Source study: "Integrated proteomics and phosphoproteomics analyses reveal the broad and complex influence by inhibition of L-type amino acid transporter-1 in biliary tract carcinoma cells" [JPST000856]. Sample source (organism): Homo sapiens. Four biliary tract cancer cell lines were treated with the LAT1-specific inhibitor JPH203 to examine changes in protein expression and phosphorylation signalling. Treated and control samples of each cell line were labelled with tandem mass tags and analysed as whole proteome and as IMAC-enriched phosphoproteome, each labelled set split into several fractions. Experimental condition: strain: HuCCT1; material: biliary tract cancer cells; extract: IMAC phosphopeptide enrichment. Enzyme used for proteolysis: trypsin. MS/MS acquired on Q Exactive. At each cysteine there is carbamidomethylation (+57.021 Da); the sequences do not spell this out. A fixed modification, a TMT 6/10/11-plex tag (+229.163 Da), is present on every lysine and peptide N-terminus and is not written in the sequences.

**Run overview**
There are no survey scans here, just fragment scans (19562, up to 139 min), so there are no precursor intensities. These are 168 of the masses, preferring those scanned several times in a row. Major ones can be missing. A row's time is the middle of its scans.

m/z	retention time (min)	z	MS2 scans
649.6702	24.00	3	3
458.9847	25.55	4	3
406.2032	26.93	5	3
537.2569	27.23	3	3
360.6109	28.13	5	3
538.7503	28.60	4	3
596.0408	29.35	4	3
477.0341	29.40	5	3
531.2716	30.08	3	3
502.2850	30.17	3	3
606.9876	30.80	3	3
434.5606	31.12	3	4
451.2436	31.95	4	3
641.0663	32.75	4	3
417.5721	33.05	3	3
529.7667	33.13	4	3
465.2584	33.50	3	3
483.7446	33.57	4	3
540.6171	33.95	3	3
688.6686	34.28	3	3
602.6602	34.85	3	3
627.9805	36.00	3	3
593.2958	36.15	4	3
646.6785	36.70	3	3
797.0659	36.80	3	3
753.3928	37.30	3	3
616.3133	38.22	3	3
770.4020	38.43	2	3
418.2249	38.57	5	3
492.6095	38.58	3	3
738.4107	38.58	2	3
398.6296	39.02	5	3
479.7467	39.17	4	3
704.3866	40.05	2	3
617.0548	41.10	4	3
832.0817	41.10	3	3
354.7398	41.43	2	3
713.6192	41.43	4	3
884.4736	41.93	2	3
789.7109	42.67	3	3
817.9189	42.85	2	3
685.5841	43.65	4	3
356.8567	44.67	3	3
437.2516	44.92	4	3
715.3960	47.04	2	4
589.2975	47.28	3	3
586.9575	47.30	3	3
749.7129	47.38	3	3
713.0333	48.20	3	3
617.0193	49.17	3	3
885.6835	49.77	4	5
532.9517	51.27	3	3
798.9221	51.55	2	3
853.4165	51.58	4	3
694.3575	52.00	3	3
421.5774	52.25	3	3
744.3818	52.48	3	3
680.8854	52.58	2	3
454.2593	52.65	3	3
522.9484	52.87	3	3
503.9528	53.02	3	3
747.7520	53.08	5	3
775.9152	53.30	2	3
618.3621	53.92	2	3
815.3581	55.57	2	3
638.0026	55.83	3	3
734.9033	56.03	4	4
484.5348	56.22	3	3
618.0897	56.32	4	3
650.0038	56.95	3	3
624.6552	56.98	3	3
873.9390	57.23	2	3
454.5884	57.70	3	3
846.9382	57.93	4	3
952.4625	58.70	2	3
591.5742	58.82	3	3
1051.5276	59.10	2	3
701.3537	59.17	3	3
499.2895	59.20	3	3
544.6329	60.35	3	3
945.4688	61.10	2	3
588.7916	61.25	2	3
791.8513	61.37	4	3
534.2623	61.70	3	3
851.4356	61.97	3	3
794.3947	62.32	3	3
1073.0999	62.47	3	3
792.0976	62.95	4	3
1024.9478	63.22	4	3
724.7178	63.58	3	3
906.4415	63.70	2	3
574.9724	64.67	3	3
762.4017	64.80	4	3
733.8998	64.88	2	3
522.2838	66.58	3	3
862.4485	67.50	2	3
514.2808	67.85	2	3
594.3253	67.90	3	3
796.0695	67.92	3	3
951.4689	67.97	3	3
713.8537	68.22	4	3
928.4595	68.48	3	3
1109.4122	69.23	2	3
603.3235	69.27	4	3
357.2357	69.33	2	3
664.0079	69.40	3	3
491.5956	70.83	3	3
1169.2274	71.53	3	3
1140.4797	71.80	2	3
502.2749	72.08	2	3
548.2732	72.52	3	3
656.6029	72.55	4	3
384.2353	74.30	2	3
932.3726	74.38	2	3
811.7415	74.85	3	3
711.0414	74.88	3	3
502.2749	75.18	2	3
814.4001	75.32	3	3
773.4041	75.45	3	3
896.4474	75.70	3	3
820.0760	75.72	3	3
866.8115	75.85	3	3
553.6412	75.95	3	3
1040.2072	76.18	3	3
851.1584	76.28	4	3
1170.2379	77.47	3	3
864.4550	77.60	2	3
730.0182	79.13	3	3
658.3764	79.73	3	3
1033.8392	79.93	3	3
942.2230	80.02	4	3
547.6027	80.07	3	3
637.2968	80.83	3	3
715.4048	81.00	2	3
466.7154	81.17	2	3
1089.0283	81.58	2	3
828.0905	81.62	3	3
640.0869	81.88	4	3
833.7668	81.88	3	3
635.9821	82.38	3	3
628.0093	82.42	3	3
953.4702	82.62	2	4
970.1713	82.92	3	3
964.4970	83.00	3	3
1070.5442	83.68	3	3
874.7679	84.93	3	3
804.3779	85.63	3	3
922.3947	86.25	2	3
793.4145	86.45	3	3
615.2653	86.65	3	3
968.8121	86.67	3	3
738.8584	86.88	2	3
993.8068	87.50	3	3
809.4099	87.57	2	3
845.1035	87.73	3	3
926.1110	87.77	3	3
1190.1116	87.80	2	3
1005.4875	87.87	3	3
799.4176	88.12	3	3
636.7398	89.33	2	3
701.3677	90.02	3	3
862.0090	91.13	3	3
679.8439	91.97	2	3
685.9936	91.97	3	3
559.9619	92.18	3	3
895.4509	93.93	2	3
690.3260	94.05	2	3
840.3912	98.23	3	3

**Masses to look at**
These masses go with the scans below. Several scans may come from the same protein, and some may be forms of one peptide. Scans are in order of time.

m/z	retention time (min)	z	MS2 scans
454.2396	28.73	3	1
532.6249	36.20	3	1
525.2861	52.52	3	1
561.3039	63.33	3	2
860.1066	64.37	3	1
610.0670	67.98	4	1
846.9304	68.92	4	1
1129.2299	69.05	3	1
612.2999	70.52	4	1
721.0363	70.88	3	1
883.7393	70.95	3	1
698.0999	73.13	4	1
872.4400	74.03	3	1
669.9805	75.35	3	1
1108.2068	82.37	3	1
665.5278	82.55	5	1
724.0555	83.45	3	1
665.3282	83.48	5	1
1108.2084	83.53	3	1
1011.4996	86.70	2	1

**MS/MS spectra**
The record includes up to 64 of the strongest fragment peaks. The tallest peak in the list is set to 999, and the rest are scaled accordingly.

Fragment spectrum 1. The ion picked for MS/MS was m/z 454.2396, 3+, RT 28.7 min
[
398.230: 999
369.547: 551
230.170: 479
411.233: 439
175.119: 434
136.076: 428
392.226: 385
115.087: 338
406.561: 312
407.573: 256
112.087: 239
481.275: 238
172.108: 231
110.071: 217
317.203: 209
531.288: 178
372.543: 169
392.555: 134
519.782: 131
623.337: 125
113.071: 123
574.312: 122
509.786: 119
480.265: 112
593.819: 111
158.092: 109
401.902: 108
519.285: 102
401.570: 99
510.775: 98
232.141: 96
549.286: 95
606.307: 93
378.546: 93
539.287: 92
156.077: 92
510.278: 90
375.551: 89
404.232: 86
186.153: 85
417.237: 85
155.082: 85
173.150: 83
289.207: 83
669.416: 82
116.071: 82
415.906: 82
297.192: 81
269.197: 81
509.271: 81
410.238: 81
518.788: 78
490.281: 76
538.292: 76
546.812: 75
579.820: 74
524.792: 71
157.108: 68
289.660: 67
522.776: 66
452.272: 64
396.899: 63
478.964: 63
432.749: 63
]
Putative peptide: unknown

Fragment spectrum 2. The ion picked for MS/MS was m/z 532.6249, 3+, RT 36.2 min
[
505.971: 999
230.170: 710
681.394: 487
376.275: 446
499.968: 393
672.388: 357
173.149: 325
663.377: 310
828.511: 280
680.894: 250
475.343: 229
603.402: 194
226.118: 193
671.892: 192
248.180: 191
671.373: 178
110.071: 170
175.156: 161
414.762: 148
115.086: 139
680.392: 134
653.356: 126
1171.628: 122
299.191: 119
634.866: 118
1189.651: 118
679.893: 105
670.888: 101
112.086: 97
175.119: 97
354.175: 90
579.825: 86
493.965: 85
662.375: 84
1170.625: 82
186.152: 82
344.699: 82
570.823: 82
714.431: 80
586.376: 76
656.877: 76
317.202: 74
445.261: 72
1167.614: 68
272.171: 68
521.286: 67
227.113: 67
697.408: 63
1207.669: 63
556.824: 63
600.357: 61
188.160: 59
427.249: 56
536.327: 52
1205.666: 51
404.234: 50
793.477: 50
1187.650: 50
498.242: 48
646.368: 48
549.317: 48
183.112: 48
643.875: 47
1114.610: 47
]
Putative peptide: SQS[Phospho]RPQQVK
Conf.: favoured, 80%
Alternative assignments: S[Phospho]QSRPQQVK, outside chance, 15%
The site of the modification is ambiguous.
Source protein: Prickle-like protein 1 (PRICKLE1, Q96MT3)
Fragment matches under the best match: 376.275 y(1), 475.343 y(2), 603.402 y(3), 828.511 y(5), 414.762 y(5)(2+), 317.202 b(1), 445.261 b(2), 586.376 y(3)-17, 714.431 y(4)-17, 427.249 b(2)-18, 499.968 precursor-98(3+), 354.175 internal PQQ, 112.086 immonium R-17, 230.170 tag ion

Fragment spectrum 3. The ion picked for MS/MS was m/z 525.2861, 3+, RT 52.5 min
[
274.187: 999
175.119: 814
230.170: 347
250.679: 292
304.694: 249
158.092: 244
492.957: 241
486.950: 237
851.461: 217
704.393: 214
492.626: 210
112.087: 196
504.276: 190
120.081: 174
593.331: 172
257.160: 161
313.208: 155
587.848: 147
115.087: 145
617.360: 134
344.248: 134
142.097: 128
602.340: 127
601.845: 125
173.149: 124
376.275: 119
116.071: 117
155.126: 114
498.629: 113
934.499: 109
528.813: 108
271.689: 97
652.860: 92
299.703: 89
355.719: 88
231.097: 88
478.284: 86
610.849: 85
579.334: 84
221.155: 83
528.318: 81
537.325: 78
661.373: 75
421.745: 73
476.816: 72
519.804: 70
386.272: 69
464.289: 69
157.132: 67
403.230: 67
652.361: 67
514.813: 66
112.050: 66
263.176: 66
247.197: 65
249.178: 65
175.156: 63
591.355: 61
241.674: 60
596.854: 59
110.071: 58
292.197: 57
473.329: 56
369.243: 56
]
Putative peptide: RRT[Phospho]FSLTEVR
Conf.: secure, 99%
Source protein: Chromosome-associated kinesin KIF4A (KIF4A, O95239)
Fragment matches: 175.119 y(1), 274.187 y(2), 403.230 y(3), 504.276 y(4), 617.360 y(5), 704.393 y(6), 851.461 y(7), 386.272 b(1), 271.689 b(2)(2+), 158.092 y(1)-17, 257.160 y(2)-17, 934.499 y(8)-98, 263.176 b(2)-17(2+), 313.208 b(3)-98(2+), 537.325 b(7)-98(2+), 601.845 b(8)-98(2+), 492.626 precursor-98(3+), 231.097 internal TE, 112.087 immonium R-17, 120.081 immonium F, 230.170 tag ion, 492.957 precursor-98(3+) isotope

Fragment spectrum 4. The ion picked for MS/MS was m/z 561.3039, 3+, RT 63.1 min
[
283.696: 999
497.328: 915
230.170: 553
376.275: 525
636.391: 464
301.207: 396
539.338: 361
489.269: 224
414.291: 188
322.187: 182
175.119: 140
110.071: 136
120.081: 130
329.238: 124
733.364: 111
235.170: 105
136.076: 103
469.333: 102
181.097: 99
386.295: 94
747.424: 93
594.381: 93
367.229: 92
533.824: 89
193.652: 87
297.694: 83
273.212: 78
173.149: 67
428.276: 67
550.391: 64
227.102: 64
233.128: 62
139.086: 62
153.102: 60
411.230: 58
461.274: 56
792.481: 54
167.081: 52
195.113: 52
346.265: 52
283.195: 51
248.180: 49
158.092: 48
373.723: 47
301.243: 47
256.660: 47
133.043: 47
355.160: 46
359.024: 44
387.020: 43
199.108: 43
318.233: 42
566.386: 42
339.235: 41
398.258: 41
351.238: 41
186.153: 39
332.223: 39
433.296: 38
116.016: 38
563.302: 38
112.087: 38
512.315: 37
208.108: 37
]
Putative peptide: RHT[Phospho]GERPYK
Conf.: probable, 95%
Source protein: Zinc finger protein 267 (ZNF267, Q14586)
Fragment matches: 376.275 y(1), 539.338 y(2), 636.391 y(3), 461.274 y(5)(2+), 110.071 immonium H, 112.087 immonium R-17, 136.076 immonium Y, 230.170 tag ion

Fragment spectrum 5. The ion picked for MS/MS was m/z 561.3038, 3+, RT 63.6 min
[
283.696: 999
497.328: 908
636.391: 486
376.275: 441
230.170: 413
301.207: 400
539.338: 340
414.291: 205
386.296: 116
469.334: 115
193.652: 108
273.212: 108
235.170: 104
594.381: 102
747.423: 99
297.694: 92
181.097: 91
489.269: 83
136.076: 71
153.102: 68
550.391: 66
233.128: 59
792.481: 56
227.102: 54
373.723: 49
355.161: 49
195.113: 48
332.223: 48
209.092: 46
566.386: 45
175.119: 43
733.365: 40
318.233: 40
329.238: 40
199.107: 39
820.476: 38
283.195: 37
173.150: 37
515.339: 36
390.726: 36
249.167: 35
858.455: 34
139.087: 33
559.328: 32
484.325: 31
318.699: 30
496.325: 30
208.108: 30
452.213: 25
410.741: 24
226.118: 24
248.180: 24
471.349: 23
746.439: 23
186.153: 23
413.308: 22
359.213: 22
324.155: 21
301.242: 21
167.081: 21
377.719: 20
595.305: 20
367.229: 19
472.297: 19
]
Same precursor as scan 4. Recurring here: scan 4's y(1), y(2) and y(3).
Putative peptide: RHT[Phospho]GERPYK
Conf.: probable, 90%
Source protein: Zinc finger protein 267 (ZNF267, Q14586)
Fragment matches: 376.275 y(1), 539.338 y(2), 636.391 y(3), 318.699 y(3)(2+), 136.076 immonium Y, 230.170 tag ion

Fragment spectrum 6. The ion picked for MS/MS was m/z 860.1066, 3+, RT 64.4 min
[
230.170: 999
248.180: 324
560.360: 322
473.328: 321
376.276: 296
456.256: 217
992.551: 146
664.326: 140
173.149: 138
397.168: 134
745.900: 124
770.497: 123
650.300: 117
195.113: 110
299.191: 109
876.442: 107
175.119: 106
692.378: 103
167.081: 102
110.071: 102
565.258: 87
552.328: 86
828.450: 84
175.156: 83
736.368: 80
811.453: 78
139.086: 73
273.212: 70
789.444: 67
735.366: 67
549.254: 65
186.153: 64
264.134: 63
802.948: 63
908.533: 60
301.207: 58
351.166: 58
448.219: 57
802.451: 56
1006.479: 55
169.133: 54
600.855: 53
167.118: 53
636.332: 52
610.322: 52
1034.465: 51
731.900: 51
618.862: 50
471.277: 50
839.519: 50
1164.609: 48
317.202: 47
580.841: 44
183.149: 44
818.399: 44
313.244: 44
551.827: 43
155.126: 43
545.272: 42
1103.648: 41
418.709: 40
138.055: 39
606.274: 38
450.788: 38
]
Putative peptide: S[Phospho]PAVATSTAAPPPPSS[Phospho]PLPSK
Conf.: uncertain, 40%
Alternative assignments: S[Phospho]PAVATS[Phospho]TAAPPPPSSPLPSK, outside chance, 15%; S[Phospho]PAVAT[Phospho]STAAPPPPSSPLPSK, outside chance, 15%; S[Phospho]PAVATST[Phospho]AAPPPPSSPLPSK, outside chance, 15%
The site of the modification is ambiguous.
Source protein: Ubiquitin-associated protein 2-like (UBAP2L, Q14157)
Fragment matches under the best match: 376.276 y(1), 560.360 y(3), 770.497 y(5), 397.168 b(1), 565.258 b(3), 664.326 b(4), 735.366 b(5), 839.519 y(6)-98, 818.399 b(6)-18, 1006.479 b(8)-18, 636.332 a(4), 230.170 tag ion

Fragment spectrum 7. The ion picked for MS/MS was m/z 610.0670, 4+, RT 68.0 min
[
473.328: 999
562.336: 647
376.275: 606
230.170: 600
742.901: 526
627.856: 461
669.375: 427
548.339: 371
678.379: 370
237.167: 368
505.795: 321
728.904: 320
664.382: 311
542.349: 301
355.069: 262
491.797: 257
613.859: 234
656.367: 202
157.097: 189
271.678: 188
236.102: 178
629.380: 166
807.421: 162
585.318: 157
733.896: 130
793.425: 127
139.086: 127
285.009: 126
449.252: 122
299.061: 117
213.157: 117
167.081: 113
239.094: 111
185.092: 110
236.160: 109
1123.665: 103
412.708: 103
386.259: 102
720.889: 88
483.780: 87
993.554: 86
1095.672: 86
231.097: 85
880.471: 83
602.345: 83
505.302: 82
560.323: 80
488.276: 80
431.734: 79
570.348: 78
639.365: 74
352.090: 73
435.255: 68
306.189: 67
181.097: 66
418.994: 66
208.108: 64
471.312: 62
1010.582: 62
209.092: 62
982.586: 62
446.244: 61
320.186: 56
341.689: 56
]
Putative peptide: SERPPTILMTEEPSS[Phospho]PK
Conf.: secure, 99%
Source protein: F-actin-uncapping protein LRRC16A (CARMIL1, Q5VZK9)
Fragment matches: 376.275 y(1), 473.328 y(2), 237.167 y(2)(2+), 412.708 y(5)(2+), 446.244 b(2), 602.345 b(3), 449.252 b(6)(2+), 1010.582 b(7), 505.795 b(7)(2+), 1123.665 b(8), 562.336 b(8)(2+), 627.856 b(9)(2+), 678.379 b(10)(2+), 742.901 b(11)(2+), 807.421 b(12)(2+), 542.349 y(3)-98, 271.678 y(3)-98(2+), 629.380 y(4)-98, 585.318 b(3)-17, 341.689 b(4)-17(2+), 880.471 b(6)-17, 993.554 b(7)-17, 669.375 b(10)-18(2+), 733.896 b(11)-18(2+), 982.586 a(7), 1095.672 a(8), 157.097 internal PS-28, 167.081 internal PS-18, 185.092 internal PS, 231.097 internal TE, 352.090 internal PSS[Phospho], 230.170 tag ion

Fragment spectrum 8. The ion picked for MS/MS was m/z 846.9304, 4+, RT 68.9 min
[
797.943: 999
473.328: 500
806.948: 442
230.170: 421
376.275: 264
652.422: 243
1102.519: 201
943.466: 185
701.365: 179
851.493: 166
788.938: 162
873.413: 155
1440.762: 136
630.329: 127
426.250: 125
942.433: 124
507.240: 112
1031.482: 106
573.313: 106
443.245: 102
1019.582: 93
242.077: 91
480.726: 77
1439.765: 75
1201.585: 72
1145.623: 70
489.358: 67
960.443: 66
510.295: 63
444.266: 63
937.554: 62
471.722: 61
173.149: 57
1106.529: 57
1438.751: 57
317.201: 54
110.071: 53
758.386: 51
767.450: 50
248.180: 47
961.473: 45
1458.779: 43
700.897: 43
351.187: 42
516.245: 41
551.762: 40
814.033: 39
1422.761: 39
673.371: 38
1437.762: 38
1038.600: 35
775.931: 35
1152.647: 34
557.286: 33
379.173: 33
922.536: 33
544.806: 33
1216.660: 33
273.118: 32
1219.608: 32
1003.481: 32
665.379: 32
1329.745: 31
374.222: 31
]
Putative peptide: VDEGAGDSAAVASGGAQTLALAGS[Phospho]PAPSGHPK
Conf.: secure, 99%
Source protein: Opioid growth factor receptor (OGFR, Q9NZT2)
Fragment matches: 376.275 y(1), 473.328 y(2), 851.493 y(6), 426.250 y(6)(2+), 922.536 y(7), 1019.582 y(8), 510.295 y(8)(2+), 444.266 b(2), 573.313 b(3), 630.329 b(4), 701.365 b(5), 758.386 b(6), 873.413 b(7), 960.443 b(8), 1031.482 b(9), 1102.519 b(10), 1201.585 b(11), 544.806 y(9)-98(2+), 1145.623 y(10)-98, 1216.660 y(11)-98, 1329.745 y(12)-98, 665.379 y(12)-98(2+), 700.897 y(13)-98(2+), 942.433 b(8)-18, 673.371 a(5), 1003.481 a(9), 273.118 internal ASGG, 379.173 internal PSGH, 110.071 immonium H, 230.170 tag ion

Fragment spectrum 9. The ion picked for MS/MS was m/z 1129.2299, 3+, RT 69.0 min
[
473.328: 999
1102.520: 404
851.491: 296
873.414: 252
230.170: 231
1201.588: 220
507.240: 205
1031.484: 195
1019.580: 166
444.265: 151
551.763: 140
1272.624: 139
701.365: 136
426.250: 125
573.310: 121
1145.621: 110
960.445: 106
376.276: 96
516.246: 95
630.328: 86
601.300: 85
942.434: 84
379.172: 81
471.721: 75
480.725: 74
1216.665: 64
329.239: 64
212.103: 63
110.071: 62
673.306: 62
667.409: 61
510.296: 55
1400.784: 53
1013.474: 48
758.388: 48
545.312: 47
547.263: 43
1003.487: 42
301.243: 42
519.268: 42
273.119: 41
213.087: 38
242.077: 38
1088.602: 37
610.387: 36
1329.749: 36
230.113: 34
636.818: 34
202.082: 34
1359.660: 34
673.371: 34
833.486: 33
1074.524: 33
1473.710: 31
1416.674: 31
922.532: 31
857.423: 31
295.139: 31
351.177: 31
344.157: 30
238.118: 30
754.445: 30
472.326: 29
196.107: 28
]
Putative peptide: VDEGAGDSAAVASGGAQTLALAGS[Phospho]PAPSGHPK via the M+1 peak
Conf.: probable, 95%
Alternative assignments: VDEGAGDSAAVASGGAQ[Deamidated]TLALAGS[Phospho]PAPSGHPK, outside chance, 5%
Either deamidation, or the instrument picked a heavier isotope.
Source protein: Opioid growth factor receptor (OGFR, Q9NZT2)
Fragment matches under the best match: 376.276 y(1), 473.328 y(2), 610.387 y(3), 667.409 y(4), 754.445 y(5), 851.491 y(6), 426.250 y(6)(2+), 922.532 y(7), 1019.580 y(8), 510.296 y(8)(2+), 329.239 b(1), 444.265 b(2), 573.310 b(3), 630.328 b(4), 701.365 b(5), 758.388 b(6), 873.414 b(7), 960.445 b(8), 1031.484 b(9), 1102.520 b(10), 1201.588 b(11), 1272.624 b(12), 1359.660 b(13), 1416.674 b(14), 1473.710 b(15), 833.486 y(6)-18, 1088.602 y(9)-98, 1145.621 y(10)-98, 1216.665 y(11)-98, 1329.749 y(12)-98, 1400.784 y(13)-98, 942.434 b(8)-18, 1013.474 b(9)-18, 301.243 a(1), 545.312 a(3), 673.371 a(5), 1003.487 a(9), 1074.524 a(10), 202.082 internal SGG, 212.103 internal QT-18, 230.113 internal QT, 273.119 internal ASGG, 379.172 internal PSGH, 547.263 internal PAPSGH, 110.071 immonium H, 230.170 tag ion

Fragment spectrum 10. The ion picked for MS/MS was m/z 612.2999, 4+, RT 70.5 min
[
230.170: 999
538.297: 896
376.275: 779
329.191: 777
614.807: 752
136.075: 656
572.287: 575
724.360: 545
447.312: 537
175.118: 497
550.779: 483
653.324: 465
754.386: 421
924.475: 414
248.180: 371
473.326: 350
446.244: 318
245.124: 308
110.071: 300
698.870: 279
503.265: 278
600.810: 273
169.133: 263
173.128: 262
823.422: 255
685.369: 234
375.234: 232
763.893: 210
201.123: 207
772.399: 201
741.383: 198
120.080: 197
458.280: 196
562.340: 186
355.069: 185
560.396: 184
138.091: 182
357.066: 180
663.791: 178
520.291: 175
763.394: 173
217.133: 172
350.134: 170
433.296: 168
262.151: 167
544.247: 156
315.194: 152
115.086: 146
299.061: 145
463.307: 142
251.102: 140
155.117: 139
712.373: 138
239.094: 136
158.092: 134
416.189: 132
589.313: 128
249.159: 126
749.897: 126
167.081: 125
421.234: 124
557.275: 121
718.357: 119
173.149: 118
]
Putative peptide: TDGS[Phospho]ISGDRQPVTVADYISR
Conf.: probable, 85%
Alternative assignments: TDGSIS[Phospho]GDRQPVTVADYISR, outside chance, 10%
The site of the modification is ambiguous.
Source protein: RNA-binding protein FXR2 (FXR2, P51116)
Fragment matches under the best match: 175.118 y(1), 262.151 y(2), 375.234 y(3), 538.297 y(4), 653.324 y(5), 724.360 y(6), 823.422 y(7), 924.475 y(8), 446.244 b(2), 503.265 b(3), 663.791 b(10)(2+), 158.092 y(1)-17, 245.124 y(2)-17, 520.291 y(4)-18, 572.287 b(4)-98, 685.369 b(5)-98, 772.399 b(6)-98, 550.779 b(9)-98(2+), 614.807 b(10)-98(2+), 763.394 b(13)-98(2+), 173.128 internal IS-28, 201.123 internal IS, 350.134 internal ADY, 416.189 internal SGDR, 136.075 immonium Y, 230.170 tag ion, 763.893 b(13)-98(2+) isotope

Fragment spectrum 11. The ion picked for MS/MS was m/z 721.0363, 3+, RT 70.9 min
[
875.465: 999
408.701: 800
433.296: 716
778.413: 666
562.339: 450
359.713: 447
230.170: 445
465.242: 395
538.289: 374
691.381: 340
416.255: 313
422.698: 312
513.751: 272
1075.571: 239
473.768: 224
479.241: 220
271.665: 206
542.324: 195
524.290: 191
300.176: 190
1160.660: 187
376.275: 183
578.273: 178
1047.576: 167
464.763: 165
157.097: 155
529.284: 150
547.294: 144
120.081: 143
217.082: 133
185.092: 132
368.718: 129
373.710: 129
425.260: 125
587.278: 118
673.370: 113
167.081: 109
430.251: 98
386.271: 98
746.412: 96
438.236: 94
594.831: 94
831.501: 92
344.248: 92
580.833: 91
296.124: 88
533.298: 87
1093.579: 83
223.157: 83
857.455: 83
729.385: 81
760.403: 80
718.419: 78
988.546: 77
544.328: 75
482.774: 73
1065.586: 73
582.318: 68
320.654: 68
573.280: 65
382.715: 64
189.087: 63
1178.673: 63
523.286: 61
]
Putative peptide: RSS[Phospho]GFISELPSEEGK
Conf.: favoured, 65%
Alternative assignments: RS[Phospho]SGFISELPSEEGK, outside chance, 35%
The site of the modification is ambiguous.
Source protein: F-actin-uncapping protein LRRC16A (CARMIL1, Q5VZK9)
Fragment matches under the best match: 376.275 y(1), 433.296 y(2), 562.339 y(3), 691.381 y(4), 778.413 y(5), 875.465 y(6), 438.236 y(6)(2+), 988.546 y(7), 386.271 b(1), 320.654 b(3)(2+), 422.698 b(5)(2+), 479.241 b(6)(2+), 587.278 b(8)(2+), 544.328 y(3)-18, 673.370 y(4)-18, 760.403 y(5)-18, 857.455 y(6)-18, 542.324 b(3)-98, 271.665 b(3)-98(2+), 300.176 b(4)-98(2+), 746.412 b(5)-98, 373.710 b(5)-98(2+), 430.251 b(6)-98(2+), 473.768 b(7)-98(2+), 513.751 b(7)-18(2+), 1075.571 b(8)-98, 538.289 b(8)-98(2+), 578.273 b(8)-18(2+), 594.831 b(9)-98(2+), 157.097 internal PS-28, 167.081 internal PS-18, 185.092 internal PS, 189.087 internal SE-28, 217.082 internal SE, 120.081 immonium F, 230.170 tag ion

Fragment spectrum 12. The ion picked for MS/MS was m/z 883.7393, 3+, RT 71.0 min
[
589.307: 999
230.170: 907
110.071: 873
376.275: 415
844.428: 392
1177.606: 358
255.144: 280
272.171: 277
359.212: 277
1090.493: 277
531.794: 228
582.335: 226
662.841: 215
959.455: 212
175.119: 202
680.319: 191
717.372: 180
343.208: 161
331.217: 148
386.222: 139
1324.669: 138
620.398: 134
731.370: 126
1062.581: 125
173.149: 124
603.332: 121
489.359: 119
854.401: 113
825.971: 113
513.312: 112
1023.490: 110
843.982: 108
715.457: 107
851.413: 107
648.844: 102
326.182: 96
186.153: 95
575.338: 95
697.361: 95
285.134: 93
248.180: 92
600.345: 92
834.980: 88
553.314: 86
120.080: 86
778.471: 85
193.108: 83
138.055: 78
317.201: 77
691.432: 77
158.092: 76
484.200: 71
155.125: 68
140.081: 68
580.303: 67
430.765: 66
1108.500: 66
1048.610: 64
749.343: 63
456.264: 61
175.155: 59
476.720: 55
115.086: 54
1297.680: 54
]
Putative peptide: SKGESDDFHMDFDS[Phospho]AVAPR
Conf.: secure, 99%
Source protein: DNA topoisomerase 2-alpha (TOP2A, P11388)
Fragment matches: 175.119 y(1), 272.171 y(2), 343.208 y(3), 513.312 y(5), 317.201 b(1), 430.765 b(4)(2+), 1062.581 b(6), 531.794 b(6)(2+), 1177.606 b(7), 589.307 b(7)(2+), 1324.669 b(8), 662.841 b(8)(2+), 731.370 b(9)(2+), 854.401 b(11)(2+), 158.092 y(1)-17, 255.144 y(2)-17, 326.182 y(3)-17, 582.335 y(6)-98, 697.361 y(7)-98, 844.428 y(8)-98, 959.455 y(9)-98, 1090.493 y(10)-98, 580.303 b(7)-18(2+), 285.134 internal FH, 110.071 immonium H, 120.080 immonium F, 230.170 tag ion

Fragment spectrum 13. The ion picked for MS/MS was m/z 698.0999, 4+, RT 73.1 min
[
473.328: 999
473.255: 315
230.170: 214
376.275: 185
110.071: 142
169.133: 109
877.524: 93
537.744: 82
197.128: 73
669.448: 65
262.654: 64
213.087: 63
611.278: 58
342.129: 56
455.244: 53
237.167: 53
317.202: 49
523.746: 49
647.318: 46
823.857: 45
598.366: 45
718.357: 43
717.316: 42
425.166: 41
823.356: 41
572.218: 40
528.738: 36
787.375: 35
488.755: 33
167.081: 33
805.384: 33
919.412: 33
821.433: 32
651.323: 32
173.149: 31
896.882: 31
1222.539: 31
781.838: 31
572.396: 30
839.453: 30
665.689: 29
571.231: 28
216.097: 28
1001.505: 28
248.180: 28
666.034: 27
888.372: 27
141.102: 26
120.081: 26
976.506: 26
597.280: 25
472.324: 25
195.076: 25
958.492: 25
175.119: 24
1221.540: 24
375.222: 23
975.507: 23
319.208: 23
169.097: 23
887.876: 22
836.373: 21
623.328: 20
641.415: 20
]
Putative peptide: SSS[Phospho]PPATHFPDETEITNPVPK
Conf.: favoured, 80%
Alternative assignments: SS[Phospho]SPPATHFPDETEITNPVPK, outside chance, 15%
The site of the modification is ambiguous.
Source protein: DNA topoisomerase 2-alpha (TOP2A, P11388)
Fragment matches under the best match: 376.275 y(1), 473.328 y(2), 237.167 y(2)(2+), 572.396 y(3), 669.448 y(4), 317.202 b(1), 571.231 b(3), 836.373 b(6), 537.744 b(8)(2+), 1221.540 b(9), 611.278 b(9)(2+), 717.316 b(11)(2+), 781.838 b(12)(2+), 896.882 b(14)(2+), 473.255 b(3)-98, 919.412 b(7)-18, 976.506 b(8)-98, 488.755 b(8)-98(2+), 528.738 b(8)-18(2+), 823.356 b(13)-18(2+), 887.876 b(14)-18(2+), 141.102 internal PA-28, 169.097 internal PA, 169.133 internal PV-28, 197.128 internal PV, 213.087 internal PD, 216.097 internal TN, 342.129 internal PDE, 572.218 internal PDETE, 651.323 internal PPATHF, 110.071 immonium H, 120.081 immonium F, 230.170 tag ion, 823.857 b(13)-18(2+) isotope, 888.372 b(14)-18(2+) isotope, 1222.539 b(9) isotope

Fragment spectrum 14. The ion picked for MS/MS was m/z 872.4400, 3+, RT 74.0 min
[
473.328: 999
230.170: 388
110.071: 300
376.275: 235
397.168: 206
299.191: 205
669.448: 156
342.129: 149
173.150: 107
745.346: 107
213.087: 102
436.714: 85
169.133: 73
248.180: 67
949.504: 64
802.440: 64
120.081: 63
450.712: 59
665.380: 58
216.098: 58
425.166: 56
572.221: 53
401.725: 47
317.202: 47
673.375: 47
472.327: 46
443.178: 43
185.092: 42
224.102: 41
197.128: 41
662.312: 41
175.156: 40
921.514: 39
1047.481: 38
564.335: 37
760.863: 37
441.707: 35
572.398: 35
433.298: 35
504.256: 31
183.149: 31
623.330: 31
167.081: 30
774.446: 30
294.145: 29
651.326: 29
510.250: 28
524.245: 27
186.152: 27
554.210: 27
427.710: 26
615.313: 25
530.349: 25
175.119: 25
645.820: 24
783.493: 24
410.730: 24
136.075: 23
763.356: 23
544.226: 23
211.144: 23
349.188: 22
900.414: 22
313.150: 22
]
Putative peptide: S[Phospho]PPATHFPDETEITNPVPK
Conf.: secure, 99%
Source protein: DNA topoisomerase 2-alpha (TOP2A, P11388)
Fragment matches: 376.275 y(1), 473.328 y(2), 572.398 y(3), 669.448 y(4), 783.493 y(5), 397.168 b(1), 662.312 b(4), 763.356 b(5), 900.414 b(6), 450.712 b(6)(2+), 1047.481 b(7), 524.245 b(7)(2+), 564.335 b(4)-98, 665.380 b(5)-98, 802.440 b(6)-98, 401.725 b(6)-98(2+), 441.707 b(6)-18(2+), 949.504 b(7)-98, 645.820 b(10)-98(2+), 760.863 b(12)-98(2+), 169.133 internal PV-28, 185.092 internal PD-28, 197.128 internal PV, 213.087 internal PD, 216.098 internal TN, 313.150 internal TNP, 342.129 internal PDE, 443.178 internal PDET, 504.256 internal PPATH, 572.221 internal PDETE, 651.326 internal PPATHF, 110.071 immonium H, 120.081 immonium F, 230.170 tag ion

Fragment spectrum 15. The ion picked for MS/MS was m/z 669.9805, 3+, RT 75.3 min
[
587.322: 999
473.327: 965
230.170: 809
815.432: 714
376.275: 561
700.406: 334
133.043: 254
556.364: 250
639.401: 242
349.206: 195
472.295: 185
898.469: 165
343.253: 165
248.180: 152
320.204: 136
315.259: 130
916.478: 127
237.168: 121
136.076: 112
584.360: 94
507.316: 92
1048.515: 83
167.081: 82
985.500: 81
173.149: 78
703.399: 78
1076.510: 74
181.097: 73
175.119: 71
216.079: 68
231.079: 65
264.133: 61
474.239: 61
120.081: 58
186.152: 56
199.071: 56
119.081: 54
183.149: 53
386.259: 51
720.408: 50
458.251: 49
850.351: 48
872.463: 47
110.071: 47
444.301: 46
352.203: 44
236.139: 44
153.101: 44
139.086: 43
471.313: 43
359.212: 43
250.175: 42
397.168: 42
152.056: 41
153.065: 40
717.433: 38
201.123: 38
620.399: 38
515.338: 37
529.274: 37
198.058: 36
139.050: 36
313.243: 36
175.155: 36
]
Putative peptide: LEDLDTCMM[Oxidation]T[Phospho]PK
Conf.: secure, 98%
Source protein: F-actin-uncapping protein LRRC16A (CARMIL1, Q5VZK9)
Fragment matches: 376.275 y(1), 473.327 y(2), 237.168 y(2)(2+), 343.253 b(1), 472.295 b(2), 587.322 b(3), 700.406 b(4), 815.432 b(5), 916.478 b(6), 1076.510 b(7), 556.364 y(3)-98, 703.399 y(4)-98, 352.203 y(4)-98(2+), 898.469 b(6)-18, 315.259 a(1), 444.301 a(2), 1048.515 a(7), 133.043 immonium C(cam), 230.170 tag ion

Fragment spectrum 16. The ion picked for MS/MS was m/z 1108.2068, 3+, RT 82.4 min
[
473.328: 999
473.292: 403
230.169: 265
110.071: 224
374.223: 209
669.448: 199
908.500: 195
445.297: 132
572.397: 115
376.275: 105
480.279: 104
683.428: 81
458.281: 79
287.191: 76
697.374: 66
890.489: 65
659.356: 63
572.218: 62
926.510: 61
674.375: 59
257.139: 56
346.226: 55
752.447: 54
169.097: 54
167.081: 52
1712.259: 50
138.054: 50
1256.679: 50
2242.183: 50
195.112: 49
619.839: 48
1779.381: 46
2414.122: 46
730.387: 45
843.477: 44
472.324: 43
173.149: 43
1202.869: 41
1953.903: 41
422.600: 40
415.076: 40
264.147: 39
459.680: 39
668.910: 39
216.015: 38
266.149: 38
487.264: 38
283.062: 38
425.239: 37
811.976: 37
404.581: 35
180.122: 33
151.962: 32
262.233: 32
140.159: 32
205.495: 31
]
Putative peptide: GSVPLSSS[Phospho]PPATHFPDETEIT[Phospho]NPVPK
Conf.: outside chance, 25%
Alternative assignments: GSVPLS[Phospho]SSPPATHFPDETEIT[Phospho]NPVPK, outside chance, 15%; GSVPLSSS[Phospho]PPATHFPDET[Phospho]EITNPVPK, outside chance, 15%; GSVPLSS[Phospho]SPPATHFPDETEIT[Phospho]NPVPK, outside chance, 10%
The site of the modification is ambiguous.
Source protein: DNA topoisomerase 2-alpha (TOP2A, P11388), if the peptide is right
Fragment matches under the best match: 376.275 y(1), 473.328 y(2), 572.397 y(3), 669.448 y(4), 287.191 b(1), 374.223 b(2), 473.292 b(3), 683.428 b(5), 752.447 b(6)-18, 926.510 b(8)-98, 346.226 a(2), 445.297 a(3), 169.097 internal PA, 195.112 internal PP, 266.149 internal PPA, 572.218 internal PDETE, 110.071 immonium H, 230.169 tag ion

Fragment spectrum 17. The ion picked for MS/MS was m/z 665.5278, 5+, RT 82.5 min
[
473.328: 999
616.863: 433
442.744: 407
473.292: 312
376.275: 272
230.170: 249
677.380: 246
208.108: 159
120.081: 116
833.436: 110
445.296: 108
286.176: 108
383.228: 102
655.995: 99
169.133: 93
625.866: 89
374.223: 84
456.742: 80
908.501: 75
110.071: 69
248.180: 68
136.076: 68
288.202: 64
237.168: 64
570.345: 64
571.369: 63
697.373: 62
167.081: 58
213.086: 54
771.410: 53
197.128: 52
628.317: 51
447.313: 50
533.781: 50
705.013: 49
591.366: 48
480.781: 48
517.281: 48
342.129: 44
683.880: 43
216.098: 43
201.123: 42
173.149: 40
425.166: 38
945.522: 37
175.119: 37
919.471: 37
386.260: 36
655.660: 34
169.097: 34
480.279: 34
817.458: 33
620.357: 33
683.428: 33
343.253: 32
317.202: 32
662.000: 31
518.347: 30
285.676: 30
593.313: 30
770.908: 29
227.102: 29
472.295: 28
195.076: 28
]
Putative peptide: GSVPLS[Phospho]SS[Phospho]PPATHFPDETEITNPVPK via the M+1 peak
Conf.: outside chance, 20%
Alternative assignments: GSVPLSS[Phospho]S[Phospho]PPATHFPDETEITNPVPK via the M+1 peak, outside chance, 10%; GSVPLSSS[Phospho]PPATHFPDETEIT[Phospho]NPVPK via the M+1 peak, outside chance, 5%
The site of the modification is ambiguous.
Source protein: DNA topoisomerase 2-alpha (TOP2A, P11388), if the peptide is right
Fragment matches under the best match: 376.275 y(1), 473.328 y(2), 237.168 y(2)(2+), 374.223 b(2), 473.292 b(3), 570.345 b(4), 683.428 b(5), 445.296 a(3), 342.129 internal PDE, 110.071 immonium H, 120.081 immonium F, 230.170 tag ion

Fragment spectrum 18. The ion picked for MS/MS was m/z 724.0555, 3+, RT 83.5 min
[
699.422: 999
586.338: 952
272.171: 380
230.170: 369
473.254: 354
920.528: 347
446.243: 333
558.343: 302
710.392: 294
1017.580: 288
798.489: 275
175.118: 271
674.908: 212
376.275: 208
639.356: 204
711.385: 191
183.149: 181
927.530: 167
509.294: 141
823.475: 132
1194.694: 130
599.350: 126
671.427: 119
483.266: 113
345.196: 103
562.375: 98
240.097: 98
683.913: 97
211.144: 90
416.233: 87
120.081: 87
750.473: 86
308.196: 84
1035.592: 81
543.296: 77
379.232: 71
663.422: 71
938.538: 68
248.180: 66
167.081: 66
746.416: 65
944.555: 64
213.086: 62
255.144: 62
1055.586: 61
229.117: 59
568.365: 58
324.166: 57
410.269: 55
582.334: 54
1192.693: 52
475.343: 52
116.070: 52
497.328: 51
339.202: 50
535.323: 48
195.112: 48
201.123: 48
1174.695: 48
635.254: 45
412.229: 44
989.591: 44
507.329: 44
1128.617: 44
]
Putative peptide: DAGLLVEQPPLAGVAAS[Phospho]PR
Conf.: secure, 99%
Source protein: Nuclear factor of activated T-cells, cytoplasmic 2 (NFATC2, Q13469)
Fragment matches: 175.118 y(1), 272.171 y(2), 345.196 b(1), 416.233 b(2), 473.254 b(3), 586.338 b(4), 699.422 b(5), 798.489 b(6), 927.530 b(7), 1055.586 b(8), 255.144 y(2)-17, 412.229 y(4)-98, 483.266 y(5)-98, 582.334 y(6)-98, 639.356 y(7)-98, 710.392 y(8)-98, 823.475 y(9)-98, 920.528 y(10)-98, 1017.580 y(11)-98, 509.294 y(11)-98(2+), 558.343 a(4), 671.427 a(5), 183.149 internal PL-28, 195.112 internal PP, 201.123 internal VE-28, 211.144 internal PL, 229.117 internal VE, 308.196 internal PPL, 339.202 internal PLAG, 379.232 internal PPLA, 535.323 internal PPLAGV, 230.170 tag ion

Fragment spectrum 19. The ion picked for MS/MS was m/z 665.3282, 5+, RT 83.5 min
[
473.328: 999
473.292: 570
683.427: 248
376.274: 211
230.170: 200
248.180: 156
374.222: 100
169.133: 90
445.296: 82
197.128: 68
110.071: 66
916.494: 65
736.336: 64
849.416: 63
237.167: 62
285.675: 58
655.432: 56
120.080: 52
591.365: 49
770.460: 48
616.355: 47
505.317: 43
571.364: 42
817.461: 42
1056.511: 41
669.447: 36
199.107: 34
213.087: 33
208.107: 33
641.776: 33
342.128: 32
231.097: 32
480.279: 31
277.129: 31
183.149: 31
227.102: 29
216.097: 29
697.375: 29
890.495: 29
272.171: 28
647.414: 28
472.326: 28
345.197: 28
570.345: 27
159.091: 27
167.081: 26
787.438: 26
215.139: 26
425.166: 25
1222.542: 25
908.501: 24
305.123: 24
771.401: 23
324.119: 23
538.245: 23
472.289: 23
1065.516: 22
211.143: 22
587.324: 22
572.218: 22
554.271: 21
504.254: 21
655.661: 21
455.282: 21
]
Putative peptide: GSVPLSS[Phospho]S[Phospho]PPATHFPDETEITNPVPK
Conf.: outside chance, 25%
Alternative assignments: GSVPLSSS[Phospho]PPATHFPDETEIT[Phospho]NPVPK, outside chance, 20%; GSVPLSSS[Phospho]PPATHFPDET[Phospho]EITNPVPK, outside chance, 15%; GSVPLSSS[Phospho]PPAT[Phospho]HFPDETEITNPVPK, outside chance, 10%
The site of the modification is ambiguous.
Source protein: DNA topoisomerase 2-alpha (TOP2A, P11388), if the peptide is right
Fragment matches under the best match: 376.274 y(1), 473.328 y(2), 237.167 y(2)(2+), 669.447 y(4), 374.222 b(2), 473.292 b(3), 570.345 b(4), 683.427 b(5), 770.460 b(6), 455.282 b(3)-18, 445.296 a(3), 655.432 a(5), 169.133 internal VP-28, 183.149 internal PL-28, 197.128 internal VP, 211.143 internal PL, 213.087 internal PD, 215.139 internal IT, 216.097 internal TN, 231.097 internal ET, 324.119 internal PDE-18, 342.128 internal PDE, 504.254 internal PPATH, 554.271 internal PATHF, 572.218 internal PDETE, 110.071 immonium H, 120.080 immonium F, 230.170 tag ion

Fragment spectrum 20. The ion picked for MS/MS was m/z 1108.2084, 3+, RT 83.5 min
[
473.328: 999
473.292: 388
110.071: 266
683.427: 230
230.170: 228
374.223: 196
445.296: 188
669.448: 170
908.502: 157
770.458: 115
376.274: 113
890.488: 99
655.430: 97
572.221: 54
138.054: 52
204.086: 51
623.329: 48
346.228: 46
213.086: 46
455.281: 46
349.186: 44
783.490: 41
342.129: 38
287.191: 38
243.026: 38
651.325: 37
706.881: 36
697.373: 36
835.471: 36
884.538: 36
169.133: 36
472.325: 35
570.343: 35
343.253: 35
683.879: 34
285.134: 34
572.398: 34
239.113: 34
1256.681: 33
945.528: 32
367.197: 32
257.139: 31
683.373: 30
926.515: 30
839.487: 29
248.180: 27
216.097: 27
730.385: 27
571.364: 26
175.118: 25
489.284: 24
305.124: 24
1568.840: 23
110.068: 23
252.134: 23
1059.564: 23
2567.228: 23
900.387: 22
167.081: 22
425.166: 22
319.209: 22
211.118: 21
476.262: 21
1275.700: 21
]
Relative to scan 14, the neutral mass is about 707.31 Da heavier. The peaks in common include that scan's y(1), y(2), y(3), y(4) and y(5).
Putative peptide: GSVPLSSS[Phospho]PPAT[Phospho]HFPDETEITNPVPK
Conf.: uncertain, 55%
Alternative assignments: GSVPLSS[Phospho]SPPAT[Phospho]HFPDETEITNPVPK, outside chance, 20%; GSVPLSSS[Phospho]PPATHFPDET[Phospho]EITNPVPK, outside chance, 10%
The site of the modification is ambiguous.
Source protein: DNA topoisomerase 2-alpha (TOP2A, P11388)
Fragment matches under the best match: 376.274 y(1), 473.328 y(2), 572.398 y(3), 669.448 y(4), 783.490 y(5), 884.538 y(6), 1568.840 y(12), 287.191 b(1), 374.223 b(2), 473.292 b(3), 570.343 b(4), 683.427 b(5), 770.458 b(6), 455.281 b(3)-18, 839.487 b(7)-18, 926.515 b(8)-98, 346.228 a(2), 445.296 a(3), 655.430 a(5), 213.086 internal PD, 216.097 internal TN, 257.139 internal HF-28, 285.134 internal HF, 342.129 internal PDE, 572.221 internal PDETE, 110.071 immonium H, 230.170 tag ion

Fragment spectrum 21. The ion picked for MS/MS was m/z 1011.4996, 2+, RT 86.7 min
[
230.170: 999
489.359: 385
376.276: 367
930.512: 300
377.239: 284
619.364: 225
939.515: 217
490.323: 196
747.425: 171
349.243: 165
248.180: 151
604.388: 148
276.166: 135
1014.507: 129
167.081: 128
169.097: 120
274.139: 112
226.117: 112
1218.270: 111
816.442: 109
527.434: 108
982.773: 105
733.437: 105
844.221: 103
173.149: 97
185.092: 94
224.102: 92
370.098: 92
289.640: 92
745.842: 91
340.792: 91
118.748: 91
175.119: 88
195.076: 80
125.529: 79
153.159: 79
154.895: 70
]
Putative peptide: FLEQS[Phospho]M[Oxidation]DIEDLK
Conf.: secure, 99%
Source protein: Chromosome-associated kinesin KIF4A (KIF4A, O95239) (or a close relative)
Fragment matches: 376.276 y(1), 489.359 y(2), 604.388 y(3), 377.239 b(1), 490.323 b(2), 619.364 b(3), 747.425 b(4), 816.442 b(5)-98, 349.243 a(1), 230.170 tag ion

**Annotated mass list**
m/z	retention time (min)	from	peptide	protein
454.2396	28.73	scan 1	unlabelled	-
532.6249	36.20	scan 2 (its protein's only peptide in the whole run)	SQS[Phospho]RPQQVK (site uncertain)	PRICKLE1 (rests on one peptide)
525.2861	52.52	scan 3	RRT[Phospho]FSLTEVR	KIF4A
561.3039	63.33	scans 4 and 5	RHT[Phospho]GERPYK	ZNF267
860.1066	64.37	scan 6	S[Phospho]PAVATSTAAPPPPSS[Phospho]PLPSK (site uncertain)	UBAP2L
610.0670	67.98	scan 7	SERPPTILMTEEPSS[Phospho]PK	CARMIL1
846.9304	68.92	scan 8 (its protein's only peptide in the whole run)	VDEGAGDSAAVASGGAQTLALAGS[Phospho]PAPSGHPK	OGFR (rests on one peptide)
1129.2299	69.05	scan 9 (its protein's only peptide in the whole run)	VDEGAGDSAAVASGGAQTLALAGS[Phospho]PAPSGHPK via the M+1 peak	OGFR (rests on one peptide)
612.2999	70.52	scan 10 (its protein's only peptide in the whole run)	TDGS[Phospho]ISGDRQPVTVADYISR (site uncertain)	FXR2 (rests on one peptide)
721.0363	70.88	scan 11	RSS[Phospho]GFISELPSEEGK (site uncertain)	CARMIL1
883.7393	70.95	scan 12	SKGESDDFHMDFDS[Phospho]AVAPR	TOP2A
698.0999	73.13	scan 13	SSS[Phospho]PPATHFPDETEITNPVPK (site uncertain)	TOP2A
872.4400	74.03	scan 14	S[Phospho]PPATHFPDETEITNPVPK	TOP2A
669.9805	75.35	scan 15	LEDLDTCMM[Oxidation]T[Phospho]PK	CARMIL1
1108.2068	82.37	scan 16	GSVPLSSS[Phospho]PPATHFPDETEIT[Phospho]NPVPK (only a guess)	TOP2A, if the peptide is right
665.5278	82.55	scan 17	GSVPLS[Phospho]SS[Phospho]PPATHFPDETEITNPVPK via the M+1 peak (only a guess)	TOP2A, if the peptide is right
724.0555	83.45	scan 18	DAGLLVEQPPLAGVAAS[Phospho]PR	NFATC2
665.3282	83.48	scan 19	GSVPLSS[Phospho]S[Phospho]PPATHFPDETEITNPVPK (only a guess)	TOP2A, if the peptide is right
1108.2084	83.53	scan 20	GSVPLSSS[Phospho]PPAT[Phospho]HFPDETEITNPVPK (site uncertain)	TOP2A
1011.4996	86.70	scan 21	FLEQS[Phospho]M[Oxidation]DIEDLK	KIF4A (or a close relative)

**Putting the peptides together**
- Scans 3 and 21: 2 peptides of Chromosome-associated kinesin KIF4A (KIF4A, O95239). These scans cover residues 797-806 and 1034-1045 of its 1232 residues. 1 of the peptides could also come from a close relative.
- Scans 7, 11 and 15: 3 peptides of F-actin-uncapping protein LRRC16A (CARMIL1, Q5VZK9). These scans cover residues 907-918, 966-980 and 1080-1096 of its 1371 residues.
- Scans 12, 13, 14 and 20: 4 peptides of DNA topoisomerase 2-alpha (TOP2A, P11388). These scans cover residues 1386-1411 and 1491-1509 of its 1531 residues. Scans 16, 17 and 19 may belong here too.